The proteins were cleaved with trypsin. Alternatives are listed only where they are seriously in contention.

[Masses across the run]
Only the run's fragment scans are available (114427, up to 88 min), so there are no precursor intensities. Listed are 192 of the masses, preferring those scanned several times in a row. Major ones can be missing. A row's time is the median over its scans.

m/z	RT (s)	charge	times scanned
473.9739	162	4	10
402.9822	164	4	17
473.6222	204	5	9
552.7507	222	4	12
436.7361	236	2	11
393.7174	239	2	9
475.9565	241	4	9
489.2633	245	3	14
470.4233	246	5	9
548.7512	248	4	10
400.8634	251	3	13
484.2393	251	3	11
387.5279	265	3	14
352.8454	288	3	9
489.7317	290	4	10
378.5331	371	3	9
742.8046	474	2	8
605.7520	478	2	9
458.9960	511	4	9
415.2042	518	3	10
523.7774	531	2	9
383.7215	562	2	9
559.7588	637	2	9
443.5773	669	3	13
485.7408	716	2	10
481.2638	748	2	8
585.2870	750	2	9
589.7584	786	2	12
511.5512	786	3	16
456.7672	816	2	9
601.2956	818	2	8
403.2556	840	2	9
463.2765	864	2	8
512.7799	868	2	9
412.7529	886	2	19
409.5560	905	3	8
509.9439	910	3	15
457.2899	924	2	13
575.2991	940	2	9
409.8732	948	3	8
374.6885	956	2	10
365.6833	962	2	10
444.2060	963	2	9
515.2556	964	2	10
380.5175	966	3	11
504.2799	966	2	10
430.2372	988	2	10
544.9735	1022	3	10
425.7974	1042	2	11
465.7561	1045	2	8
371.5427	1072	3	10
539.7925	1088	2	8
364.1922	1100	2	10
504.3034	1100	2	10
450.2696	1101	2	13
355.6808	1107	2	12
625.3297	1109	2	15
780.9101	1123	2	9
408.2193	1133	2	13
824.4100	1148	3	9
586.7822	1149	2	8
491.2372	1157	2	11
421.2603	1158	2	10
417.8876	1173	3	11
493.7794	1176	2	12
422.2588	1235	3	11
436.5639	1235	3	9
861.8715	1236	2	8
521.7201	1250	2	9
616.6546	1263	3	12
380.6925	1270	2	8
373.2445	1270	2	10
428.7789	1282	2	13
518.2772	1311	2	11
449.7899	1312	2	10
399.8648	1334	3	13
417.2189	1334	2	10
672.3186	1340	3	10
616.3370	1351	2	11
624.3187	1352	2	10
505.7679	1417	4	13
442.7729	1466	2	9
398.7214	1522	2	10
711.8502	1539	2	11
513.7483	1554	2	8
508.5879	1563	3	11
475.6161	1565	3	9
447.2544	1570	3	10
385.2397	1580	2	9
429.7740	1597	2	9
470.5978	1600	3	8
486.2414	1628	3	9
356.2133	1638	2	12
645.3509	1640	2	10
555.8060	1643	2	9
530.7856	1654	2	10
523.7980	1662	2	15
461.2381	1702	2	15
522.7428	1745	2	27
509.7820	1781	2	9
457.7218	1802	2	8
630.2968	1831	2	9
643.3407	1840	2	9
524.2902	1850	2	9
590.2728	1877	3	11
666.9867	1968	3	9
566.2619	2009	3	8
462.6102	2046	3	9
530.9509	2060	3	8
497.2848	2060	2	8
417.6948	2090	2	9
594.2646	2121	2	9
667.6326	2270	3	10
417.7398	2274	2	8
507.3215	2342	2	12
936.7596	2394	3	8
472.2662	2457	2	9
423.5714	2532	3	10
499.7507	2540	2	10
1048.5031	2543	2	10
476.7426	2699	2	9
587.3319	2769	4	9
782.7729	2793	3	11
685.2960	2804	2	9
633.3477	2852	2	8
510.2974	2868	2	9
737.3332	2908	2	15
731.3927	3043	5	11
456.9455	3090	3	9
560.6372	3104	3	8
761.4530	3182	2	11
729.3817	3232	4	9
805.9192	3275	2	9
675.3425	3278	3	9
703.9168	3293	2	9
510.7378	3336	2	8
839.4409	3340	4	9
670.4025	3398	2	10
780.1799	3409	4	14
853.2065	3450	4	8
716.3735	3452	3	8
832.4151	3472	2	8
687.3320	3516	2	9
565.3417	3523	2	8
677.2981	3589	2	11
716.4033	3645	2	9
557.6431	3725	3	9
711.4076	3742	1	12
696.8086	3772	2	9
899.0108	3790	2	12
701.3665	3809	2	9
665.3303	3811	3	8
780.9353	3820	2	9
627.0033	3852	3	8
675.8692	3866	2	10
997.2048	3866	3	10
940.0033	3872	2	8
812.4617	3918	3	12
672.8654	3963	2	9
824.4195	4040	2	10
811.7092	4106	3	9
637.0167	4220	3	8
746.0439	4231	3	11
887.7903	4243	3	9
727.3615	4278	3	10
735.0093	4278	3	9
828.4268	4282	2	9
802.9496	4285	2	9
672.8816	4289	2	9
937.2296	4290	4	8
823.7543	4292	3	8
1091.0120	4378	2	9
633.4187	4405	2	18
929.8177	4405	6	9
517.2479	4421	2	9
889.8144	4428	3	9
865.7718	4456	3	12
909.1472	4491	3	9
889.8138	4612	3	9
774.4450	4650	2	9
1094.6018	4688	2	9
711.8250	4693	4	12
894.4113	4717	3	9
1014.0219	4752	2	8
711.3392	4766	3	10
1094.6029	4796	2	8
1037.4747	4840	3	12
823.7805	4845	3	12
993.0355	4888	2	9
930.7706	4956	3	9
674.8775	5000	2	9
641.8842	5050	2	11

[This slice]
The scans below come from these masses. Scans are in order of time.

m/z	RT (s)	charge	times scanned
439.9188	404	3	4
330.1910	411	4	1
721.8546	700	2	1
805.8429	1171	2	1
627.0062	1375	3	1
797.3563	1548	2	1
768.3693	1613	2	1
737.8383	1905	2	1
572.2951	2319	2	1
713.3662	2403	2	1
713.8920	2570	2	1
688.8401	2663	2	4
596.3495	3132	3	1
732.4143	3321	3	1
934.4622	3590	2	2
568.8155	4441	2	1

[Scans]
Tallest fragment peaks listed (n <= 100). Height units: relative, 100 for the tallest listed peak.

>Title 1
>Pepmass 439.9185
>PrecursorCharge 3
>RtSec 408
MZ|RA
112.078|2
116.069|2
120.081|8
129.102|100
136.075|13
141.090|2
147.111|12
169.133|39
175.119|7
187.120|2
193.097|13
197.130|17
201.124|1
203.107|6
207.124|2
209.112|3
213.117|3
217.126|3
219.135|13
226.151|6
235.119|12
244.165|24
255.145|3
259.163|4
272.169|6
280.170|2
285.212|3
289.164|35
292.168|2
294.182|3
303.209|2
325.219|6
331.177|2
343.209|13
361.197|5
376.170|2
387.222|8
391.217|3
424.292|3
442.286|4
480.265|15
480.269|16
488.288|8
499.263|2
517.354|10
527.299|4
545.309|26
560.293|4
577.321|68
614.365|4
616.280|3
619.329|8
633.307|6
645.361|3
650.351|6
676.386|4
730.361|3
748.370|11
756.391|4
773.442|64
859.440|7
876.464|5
Best hit: GYKPVPVPHAPR - 0.99
Peak identities:
136.075	immonium Y
169.133	internal PV-CO
175.119	y1
193.097	a2
197.130	internal PV
207.124	internal PH-CO
235.119	internal PH
255.145	y2-NH3
272.169	y2
289.164	y5²⁺
292.168	internal YK
294.182	internal PVP
331.177	b3-H2O
343.209	y3
387.222	y7²⁺
480.269	y4
488.288	internal YKPV
527.299	b5-H2O
545.309	b5
560.293	y5-NH3
577.321	y5
676.386	y6
773.442	y7

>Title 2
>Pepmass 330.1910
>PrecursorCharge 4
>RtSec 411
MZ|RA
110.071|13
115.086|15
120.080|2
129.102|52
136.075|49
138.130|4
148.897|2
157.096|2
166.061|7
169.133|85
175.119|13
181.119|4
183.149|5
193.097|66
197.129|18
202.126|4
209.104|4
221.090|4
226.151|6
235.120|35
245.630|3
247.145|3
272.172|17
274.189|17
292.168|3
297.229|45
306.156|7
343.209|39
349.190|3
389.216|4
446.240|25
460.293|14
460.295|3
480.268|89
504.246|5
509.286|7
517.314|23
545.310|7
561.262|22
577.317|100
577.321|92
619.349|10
The same neutral mass as scan 1, at another charge and at about the same time. Recurring here: scan 1's b5, y1, y2, y3, y4 and y5.
Best hit: GYKPVPVPHAPR - 0.99
Peak identities:
110.071	immonium H
136.075	immonium Y
169.133	internal PV-CO
175.119	y1
193.097	a2
197.129	internal PV
209.104	internal HA
221.090	b2
235.120	internal PH
272.172	y2
292.168	internal YK
306.156	internal PHA
343.209	y3
349.190	b3
389.216	internal YKP
446.240	b4
480.268	y4
517.314	a5
545.310	b5
577.321	y5

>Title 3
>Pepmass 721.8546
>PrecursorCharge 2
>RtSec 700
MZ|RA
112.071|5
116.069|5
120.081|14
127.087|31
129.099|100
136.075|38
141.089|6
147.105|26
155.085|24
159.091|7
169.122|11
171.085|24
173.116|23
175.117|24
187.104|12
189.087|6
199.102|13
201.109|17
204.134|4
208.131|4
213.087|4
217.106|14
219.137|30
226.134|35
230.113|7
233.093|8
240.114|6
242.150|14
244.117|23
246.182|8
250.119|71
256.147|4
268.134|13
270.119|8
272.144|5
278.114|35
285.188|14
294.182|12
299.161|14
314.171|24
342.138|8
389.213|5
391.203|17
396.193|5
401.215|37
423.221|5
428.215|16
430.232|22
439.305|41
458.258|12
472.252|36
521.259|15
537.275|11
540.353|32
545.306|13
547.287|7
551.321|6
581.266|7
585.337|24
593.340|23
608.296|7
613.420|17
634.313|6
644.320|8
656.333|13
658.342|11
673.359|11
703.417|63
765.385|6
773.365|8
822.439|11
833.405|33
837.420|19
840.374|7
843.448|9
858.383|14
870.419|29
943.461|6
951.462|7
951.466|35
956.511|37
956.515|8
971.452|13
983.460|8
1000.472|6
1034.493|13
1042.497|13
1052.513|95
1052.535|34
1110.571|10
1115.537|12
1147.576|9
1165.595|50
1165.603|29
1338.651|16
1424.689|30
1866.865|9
Best hit: NYLTNDHLAPER - 0.99
Peak identities:
136.075	immonium Y
175.117	y1
250.119	a2
278.114	b2
401.215	y3
472.252	y4
585.337	y5
837.420	y7
858.383	b7
943.461	a8
951.466	y8
971.452	b8
1042.497	b9
1052.513	y9
1165.595	y10

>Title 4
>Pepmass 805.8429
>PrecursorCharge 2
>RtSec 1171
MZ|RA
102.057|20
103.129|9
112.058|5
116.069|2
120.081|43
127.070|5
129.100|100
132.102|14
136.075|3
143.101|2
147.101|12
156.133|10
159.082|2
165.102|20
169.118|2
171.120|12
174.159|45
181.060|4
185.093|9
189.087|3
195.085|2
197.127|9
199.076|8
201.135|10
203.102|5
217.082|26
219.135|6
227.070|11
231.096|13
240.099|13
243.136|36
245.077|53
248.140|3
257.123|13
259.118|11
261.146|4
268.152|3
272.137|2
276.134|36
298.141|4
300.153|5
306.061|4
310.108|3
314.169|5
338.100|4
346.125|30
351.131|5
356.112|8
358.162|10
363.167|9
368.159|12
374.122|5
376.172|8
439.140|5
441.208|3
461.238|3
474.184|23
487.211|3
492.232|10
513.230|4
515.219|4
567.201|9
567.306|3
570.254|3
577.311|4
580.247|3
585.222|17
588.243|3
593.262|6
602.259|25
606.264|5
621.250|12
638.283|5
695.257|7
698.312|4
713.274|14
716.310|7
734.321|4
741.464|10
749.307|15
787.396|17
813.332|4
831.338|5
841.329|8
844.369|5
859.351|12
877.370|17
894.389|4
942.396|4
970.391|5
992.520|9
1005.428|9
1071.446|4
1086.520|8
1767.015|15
Best hit: FQSEEQQQTEDEL - 0.99
Peak identities:
120.081	immonium F
132.102	y1
243.136	y2-H2O
248.140	a2
261.146	y2
276.134	b2
346.125	internal SEE
356.112	internal EDE-H2O
358.162	y3-H2O
363.167	b3
374.122	internal EDE
376.172	y3
474.184	internal QSEE
606.264	y5
621.250	b5
716.310	y6-H2O
734.321	y6
749.307	b6
844.369	y7-H2O
859.351	b7-H2O
877.370	b7
1005.428	b8

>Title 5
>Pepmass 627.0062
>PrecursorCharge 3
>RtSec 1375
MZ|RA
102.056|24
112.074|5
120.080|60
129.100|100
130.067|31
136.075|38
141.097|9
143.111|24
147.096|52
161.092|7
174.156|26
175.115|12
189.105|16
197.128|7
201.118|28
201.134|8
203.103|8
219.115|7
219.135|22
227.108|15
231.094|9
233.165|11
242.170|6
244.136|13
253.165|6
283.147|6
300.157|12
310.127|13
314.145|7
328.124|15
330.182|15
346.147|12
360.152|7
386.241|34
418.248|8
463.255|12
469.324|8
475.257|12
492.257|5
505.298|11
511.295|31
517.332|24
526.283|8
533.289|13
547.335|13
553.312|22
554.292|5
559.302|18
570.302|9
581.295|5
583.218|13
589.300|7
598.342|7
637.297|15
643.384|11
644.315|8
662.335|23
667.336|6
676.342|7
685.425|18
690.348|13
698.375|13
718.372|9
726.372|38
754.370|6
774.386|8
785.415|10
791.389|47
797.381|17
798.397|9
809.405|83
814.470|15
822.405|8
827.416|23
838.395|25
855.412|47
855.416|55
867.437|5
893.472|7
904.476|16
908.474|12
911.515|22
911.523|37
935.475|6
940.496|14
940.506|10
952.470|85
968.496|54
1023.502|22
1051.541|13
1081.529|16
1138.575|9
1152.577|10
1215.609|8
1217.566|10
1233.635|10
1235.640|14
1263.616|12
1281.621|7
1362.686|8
Best hit: TSFRPHELPESVLPAAK - 0.99
Peak identities:
102.056	immonium E
120.080	immonium F
161.092	a2
386.241	y4
492.257	b4
685.425	y7
698.375	a6
726.372	b6
814.470	y8
827.416	a7
855.412	b7
911.523	y9
940.506	a8
968.496	b8
1263.616	b11-H2O
1281.621	b11
1362.686	b12-H2O
Looks chimeric with: ETDVFEDATVK, charge 2, m/z 627.30; its peaks: y6 662.335, y7 809.405, y8 908.474, y9 1023.502

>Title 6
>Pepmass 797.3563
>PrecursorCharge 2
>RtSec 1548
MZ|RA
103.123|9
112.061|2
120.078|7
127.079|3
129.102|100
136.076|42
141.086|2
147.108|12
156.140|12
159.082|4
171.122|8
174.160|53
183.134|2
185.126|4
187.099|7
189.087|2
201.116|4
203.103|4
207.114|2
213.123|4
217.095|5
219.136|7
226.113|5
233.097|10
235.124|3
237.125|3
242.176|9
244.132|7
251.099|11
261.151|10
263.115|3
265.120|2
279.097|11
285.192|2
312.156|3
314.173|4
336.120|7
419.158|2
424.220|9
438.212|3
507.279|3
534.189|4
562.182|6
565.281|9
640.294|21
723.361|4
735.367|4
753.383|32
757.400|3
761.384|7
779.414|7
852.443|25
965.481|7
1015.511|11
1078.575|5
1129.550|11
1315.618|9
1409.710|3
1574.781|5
Best hit: YDGENYVLSEYNK - 0.99
Peak identities:
129.102	y1-H2O
136.076	immonium Y
244.132	y2-NH3
251.099	a2
279.097	b2
336.120	b3
424.220	y3
562.182	b5-NH3
565.281	y9²⁺
640.294	y5
735.367	y6-H2O
753.383	y6
852.443	y7
1015.511	y8
1129.550	y9
1315.618	y11

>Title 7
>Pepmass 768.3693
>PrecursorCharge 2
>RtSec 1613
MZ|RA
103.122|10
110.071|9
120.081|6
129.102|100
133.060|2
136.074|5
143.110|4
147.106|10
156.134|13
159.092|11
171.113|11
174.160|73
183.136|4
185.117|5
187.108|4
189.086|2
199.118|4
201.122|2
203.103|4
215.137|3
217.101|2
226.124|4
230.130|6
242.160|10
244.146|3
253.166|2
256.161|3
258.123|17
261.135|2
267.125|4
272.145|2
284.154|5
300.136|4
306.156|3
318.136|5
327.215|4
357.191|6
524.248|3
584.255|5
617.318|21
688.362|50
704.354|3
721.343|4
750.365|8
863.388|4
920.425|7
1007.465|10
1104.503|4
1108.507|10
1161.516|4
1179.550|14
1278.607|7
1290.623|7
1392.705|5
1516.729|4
Best hit: WAVATSGTFEMAHK - 0.90
Peak identities:
110.071	immonium H
120.081	immonium F
129.102	y1-H2O
159.092	immonium W
230.130	a2
258.123	b2
357.191	b3
920.425	y8
1007.465	y9
1108.507	y10
1179.550	y11
1278.607	y12

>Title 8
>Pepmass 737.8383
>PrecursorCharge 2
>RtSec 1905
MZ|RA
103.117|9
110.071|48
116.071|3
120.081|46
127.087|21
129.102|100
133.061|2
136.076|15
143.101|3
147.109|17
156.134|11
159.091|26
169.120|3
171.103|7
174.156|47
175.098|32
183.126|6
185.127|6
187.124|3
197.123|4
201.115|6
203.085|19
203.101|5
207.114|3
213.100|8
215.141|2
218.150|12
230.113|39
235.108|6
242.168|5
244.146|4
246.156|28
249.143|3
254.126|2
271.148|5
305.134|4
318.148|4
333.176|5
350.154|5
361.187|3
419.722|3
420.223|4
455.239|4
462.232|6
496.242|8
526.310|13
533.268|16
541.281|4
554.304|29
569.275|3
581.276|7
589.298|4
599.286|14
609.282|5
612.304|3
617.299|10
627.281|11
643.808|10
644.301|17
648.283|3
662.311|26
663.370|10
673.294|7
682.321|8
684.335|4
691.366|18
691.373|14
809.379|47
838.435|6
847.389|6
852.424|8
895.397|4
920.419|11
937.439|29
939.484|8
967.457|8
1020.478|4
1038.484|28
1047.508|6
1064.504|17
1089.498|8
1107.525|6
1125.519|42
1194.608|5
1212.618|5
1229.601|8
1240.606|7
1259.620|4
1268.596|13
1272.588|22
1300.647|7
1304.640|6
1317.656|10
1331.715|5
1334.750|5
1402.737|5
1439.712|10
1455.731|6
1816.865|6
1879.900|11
Best hit: AMFSTQFEATDAR - 0.99
Peak identities:
120.081	immonium F
203.085	b2
246.156	y2
350.154	b3
361.187	y3
462.232	y4
533.268	y5
644.301	y6-H2O
648.283	b6-H2O
662.311	y6
809.379	y7
920.419	y8-NH3
937.439	y8
1020.478	y9-H2O
1038.484	y9
1125.519	y10
1272.588	y11

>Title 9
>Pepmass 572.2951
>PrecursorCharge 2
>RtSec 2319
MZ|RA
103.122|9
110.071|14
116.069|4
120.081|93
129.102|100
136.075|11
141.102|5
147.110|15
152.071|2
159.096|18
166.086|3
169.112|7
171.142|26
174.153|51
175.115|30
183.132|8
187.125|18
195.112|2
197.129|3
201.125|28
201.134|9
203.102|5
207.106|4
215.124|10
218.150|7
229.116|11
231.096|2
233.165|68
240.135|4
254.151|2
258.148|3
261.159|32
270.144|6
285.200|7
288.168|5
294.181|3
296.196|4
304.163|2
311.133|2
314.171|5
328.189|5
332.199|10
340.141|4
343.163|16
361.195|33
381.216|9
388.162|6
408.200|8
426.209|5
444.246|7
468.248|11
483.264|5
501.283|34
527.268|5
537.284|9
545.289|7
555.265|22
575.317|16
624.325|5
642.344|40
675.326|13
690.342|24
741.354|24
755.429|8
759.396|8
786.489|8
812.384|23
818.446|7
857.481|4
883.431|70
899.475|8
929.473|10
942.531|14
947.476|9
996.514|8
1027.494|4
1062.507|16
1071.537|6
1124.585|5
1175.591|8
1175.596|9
Best hit: FLAAWSSYAK - 0.99
Peak identities:
120.081	immonium F
129.102	y1-H2O
136.075	immonium Y
201.125	y2-NH3
218.150	y2
233.165	a2
261.159	b2
332.199	b3
381.216	y3
468.248	y4
741.354	y6
812.384	y7
883.431	y8
996.514	y9

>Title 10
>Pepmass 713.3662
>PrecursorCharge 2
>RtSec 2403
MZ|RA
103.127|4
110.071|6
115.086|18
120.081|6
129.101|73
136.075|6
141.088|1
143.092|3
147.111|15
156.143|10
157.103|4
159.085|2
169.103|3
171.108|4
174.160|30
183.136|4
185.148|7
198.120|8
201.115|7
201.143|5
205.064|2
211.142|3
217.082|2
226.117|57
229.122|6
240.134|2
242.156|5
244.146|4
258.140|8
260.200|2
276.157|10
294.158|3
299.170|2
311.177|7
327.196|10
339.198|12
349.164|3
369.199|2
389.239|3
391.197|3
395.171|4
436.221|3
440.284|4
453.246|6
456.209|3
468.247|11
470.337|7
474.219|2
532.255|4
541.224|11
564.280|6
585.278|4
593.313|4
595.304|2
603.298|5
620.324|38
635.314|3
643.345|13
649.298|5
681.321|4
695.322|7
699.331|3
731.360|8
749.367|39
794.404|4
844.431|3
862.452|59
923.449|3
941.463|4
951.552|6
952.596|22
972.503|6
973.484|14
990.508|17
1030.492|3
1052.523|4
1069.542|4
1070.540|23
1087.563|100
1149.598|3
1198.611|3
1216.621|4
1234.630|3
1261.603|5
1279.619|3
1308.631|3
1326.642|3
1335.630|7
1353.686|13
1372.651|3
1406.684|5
Best hit: (pyro)-QNLPQLEGSSIEK - 0.99
Peak identities:
129.101	y1-H2O
147.111	y1
211.142	internal LP
226.117	internal PQ
276.157	y2
389.239	y3
436.221	b4
453.246	internal NLPQ
468.247	internal PQLE
564.280	b5
603.298	y6-NH3
620.324	y6
731.360	y7-H2O
749.367	y7
844.431	y8-H2O
862.452	y8
972.503	y9-H2O
973.484	y9-NH3
990.508	y9
1069.542	y10-H2O
1070.540	y10-NH3
1087.563	y10
1261.603	b12-H2O
1279.619	b12

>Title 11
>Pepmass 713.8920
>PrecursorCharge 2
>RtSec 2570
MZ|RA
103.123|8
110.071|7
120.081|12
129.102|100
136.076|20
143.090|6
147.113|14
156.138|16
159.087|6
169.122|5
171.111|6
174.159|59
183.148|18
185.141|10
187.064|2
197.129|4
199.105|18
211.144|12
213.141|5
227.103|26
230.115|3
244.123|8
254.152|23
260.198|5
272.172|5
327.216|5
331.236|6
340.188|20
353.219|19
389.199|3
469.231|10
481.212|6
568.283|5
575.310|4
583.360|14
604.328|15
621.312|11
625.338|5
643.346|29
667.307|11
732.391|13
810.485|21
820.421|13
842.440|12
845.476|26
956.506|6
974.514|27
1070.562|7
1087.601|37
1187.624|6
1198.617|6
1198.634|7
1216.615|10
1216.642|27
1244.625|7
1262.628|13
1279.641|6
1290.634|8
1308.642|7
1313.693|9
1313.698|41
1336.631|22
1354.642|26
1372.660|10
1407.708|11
Best hit: LPELELQSADALK - 0.50; alternatively IPELELQSADALK - 0.50
Peak identities under the best match:
129.102	y1-H2O
147.113	y1
183.148	a2
211.144	b2
260.198	y2
331.236	y3
340.188	b3
469.231	internal PELE
604.328	y6
732.391	y7
845.476	y8
956.506	y9-H2O
974.514	y9
1070.562	y10-NH3
1087.601	y10
1198.634	y11-H2O
1216.642	y11
1313.693	y12

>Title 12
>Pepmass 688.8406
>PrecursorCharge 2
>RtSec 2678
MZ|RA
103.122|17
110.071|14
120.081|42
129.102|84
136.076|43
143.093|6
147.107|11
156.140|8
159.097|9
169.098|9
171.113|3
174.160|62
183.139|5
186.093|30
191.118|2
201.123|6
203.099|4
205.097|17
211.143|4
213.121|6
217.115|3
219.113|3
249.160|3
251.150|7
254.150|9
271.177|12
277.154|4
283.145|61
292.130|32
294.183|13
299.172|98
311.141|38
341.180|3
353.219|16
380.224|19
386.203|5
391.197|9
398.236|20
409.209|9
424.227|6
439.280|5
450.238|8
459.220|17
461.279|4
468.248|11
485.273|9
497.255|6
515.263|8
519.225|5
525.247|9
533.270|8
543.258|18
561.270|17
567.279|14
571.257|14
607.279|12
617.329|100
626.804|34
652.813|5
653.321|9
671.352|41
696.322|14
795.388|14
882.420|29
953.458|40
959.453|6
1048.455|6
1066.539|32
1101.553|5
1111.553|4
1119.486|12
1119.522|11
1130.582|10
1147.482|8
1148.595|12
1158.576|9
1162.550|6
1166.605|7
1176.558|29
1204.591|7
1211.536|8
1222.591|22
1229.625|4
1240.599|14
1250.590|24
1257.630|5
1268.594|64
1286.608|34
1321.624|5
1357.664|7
Best hit: FYLASVESADFK - 0.99
Peak identities:
120.081	immonium F
129.102	y1-H2O
136.076	immonium Y
277.154	y2-NH3
283.145	a2
294.183	y2
311.141	b2
391.197	y3-H2O
409.209	y3
424.227	b3
567.279	y5
696.322	y6
795.388	y7
882.420	y8
953.458	y9
1066.539	y10
1229.625	y11

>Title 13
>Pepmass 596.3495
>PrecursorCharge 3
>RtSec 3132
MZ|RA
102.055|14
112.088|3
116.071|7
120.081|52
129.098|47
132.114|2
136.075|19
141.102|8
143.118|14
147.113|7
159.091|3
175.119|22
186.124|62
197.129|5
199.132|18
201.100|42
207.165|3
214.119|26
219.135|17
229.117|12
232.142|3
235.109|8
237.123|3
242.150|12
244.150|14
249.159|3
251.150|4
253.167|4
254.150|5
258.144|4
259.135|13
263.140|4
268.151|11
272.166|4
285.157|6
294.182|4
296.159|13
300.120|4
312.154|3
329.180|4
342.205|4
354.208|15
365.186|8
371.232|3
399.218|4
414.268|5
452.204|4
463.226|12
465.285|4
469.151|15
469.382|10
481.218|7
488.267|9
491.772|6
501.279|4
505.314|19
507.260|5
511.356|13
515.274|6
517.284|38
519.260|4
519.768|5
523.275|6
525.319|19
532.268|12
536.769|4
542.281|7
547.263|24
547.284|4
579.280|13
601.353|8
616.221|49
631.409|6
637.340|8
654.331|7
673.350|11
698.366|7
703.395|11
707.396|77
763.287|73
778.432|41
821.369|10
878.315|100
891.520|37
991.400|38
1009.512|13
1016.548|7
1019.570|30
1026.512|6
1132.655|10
Best hit: NVASLGLLQLAPGAHLGR - 0.99
Peak identities:
112.088	immonium R-NH3
175.119	y1
186.124	a2
214.119	b2
232.142	y2
258.144	internal VAS
285.157	b3
329.180	internal ASLG
371.232	internal VASL
707.396	y7
778.432	y8
891.520	y9
1019.570	y10
1132.655	y11

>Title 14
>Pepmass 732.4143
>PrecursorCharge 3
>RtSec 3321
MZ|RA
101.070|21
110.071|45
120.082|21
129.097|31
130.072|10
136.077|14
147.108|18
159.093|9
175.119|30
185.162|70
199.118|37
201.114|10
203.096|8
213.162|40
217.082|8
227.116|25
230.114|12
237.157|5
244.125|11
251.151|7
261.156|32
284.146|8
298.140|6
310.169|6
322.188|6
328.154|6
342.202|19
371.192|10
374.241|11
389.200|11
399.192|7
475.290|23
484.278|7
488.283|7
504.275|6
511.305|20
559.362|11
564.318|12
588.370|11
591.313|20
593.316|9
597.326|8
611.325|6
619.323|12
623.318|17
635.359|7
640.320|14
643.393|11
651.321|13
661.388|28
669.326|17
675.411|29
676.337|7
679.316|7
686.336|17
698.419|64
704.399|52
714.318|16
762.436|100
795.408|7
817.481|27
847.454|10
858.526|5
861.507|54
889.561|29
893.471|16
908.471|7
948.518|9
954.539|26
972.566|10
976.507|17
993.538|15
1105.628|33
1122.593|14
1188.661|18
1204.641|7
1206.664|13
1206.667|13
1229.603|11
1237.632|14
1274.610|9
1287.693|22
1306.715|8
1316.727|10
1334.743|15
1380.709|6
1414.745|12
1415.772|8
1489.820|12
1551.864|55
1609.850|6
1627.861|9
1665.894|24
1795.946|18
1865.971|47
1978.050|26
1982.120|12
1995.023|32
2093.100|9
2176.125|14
Best hit: IVEILHALTDTQVSSITINK - 0.99
Peak identities:
101.070	immonium Q
110.071	immonium H
185.162	a2
213.162	b2
244.125	y2-NH3
261.156	y2
322.188	internal LHA
342.202	b3
374.241	y3
475.290	y4
588.370	y5
675.411	y6
762.436	y7
861.507	y8
889.561	b8
1105.628	b10
1188.661	b11-H2O
1206.667	b11
1316.727	b12-H2O
1334.743	b12
1415.772	b13-H2O
1609.850	y15-H2O
1627.861	y15

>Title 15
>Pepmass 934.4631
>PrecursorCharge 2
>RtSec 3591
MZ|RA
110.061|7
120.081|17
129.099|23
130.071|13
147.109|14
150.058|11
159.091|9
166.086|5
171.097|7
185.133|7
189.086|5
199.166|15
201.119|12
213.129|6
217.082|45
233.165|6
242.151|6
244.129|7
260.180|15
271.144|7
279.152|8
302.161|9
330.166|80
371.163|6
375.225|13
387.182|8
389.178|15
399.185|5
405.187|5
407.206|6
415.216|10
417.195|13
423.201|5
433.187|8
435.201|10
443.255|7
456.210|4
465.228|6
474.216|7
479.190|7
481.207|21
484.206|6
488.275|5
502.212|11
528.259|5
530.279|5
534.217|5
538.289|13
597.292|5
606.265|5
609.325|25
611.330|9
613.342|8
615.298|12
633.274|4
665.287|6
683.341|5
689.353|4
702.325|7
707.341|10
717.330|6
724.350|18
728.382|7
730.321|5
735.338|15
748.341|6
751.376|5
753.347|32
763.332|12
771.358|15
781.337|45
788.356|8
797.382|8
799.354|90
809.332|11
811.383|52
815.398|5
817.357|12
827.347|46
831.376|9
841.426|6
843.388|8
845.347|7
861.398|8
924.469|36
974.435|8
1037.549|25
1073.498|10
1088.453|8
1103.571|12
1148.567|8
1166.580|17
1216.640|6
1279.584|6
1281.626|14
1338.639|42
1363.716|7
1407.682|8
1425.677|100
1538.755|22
Best hit: TDIISGDELLSDAYDLK - 0.99
Peak identities:
189.086	a2
217.082	b2
330.166	b3
375.225	y3
443.255	b4
530.279	b5
538.289	y4
609.325	y5
702.325	b7
724.350	y6
811.383	y7
831.376	b8
924.469	y8
1037.549	y9
1148.567	y10-H2O
1166.580	y10
1281.626	y11
1338.639	y12
1407.682	y13-H2O
1425.677	y13
1538.755	y14

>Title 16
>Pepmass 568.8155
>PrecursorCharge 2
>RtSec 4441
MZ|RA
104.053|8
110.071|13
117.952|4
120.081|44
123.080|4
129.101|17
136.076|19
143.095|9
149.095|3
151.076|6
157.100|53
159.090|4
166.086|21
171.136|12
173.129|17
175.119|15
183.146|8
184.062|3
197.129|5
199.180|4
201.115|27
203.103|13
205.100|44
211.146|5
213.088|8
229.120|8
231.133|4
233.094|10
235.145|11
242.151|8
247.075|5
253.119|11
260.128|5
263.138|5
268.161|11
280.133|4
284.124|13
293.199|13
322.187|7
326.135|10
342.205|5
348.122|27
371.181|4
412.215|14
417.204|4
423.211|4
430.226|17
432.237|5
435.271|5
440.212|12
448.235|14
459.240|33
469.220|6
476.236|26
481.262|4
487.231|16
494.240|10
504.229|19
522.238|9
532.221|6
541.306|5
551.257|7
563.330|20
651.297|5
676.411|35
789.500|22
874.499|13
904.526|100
Best hit: TMDLLQLFR - 0.90
Peak identities:
104.053	immonium M
120.081	immonium F
175.119	y1
205.100	a2
233.094	b2
322.187	y2
348.122	b3
435.271	y3
563.330	y4
676.411	y5
789.500	y6
904.526	y7

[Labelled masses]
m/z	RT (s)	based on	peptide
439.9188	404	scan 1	GYKPVPVPHAPR
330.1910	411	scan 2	GYKPVPVPHAPR
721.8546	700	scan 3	NYLTNDHLAPER
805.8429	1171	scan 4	FQSEEQQQTEDEL
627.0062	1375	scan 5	TSFRPHELPESVLPAAK
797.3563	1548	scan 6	YDGENYVLSEYNK
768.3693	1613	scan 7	WAVATSGTFEMAHK
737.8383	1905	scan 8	AMFSTQFEATDAR
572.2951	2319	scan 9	FLAAWSSYAK
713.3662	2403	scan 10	(pyro)-QNLPQLEGSSIEK
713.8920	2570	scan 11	LPELELQSADALK (I or L uncertain)
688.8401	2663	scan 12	FYLASVESADFK
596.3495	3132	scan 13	NVASLGLLQLAPGAHLGR
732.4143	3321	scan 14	IVEILHALTDTQVSSITINK
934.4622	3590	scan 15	TDIISGDELLSDAYDLK
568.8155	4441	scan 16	TMDLLQLFR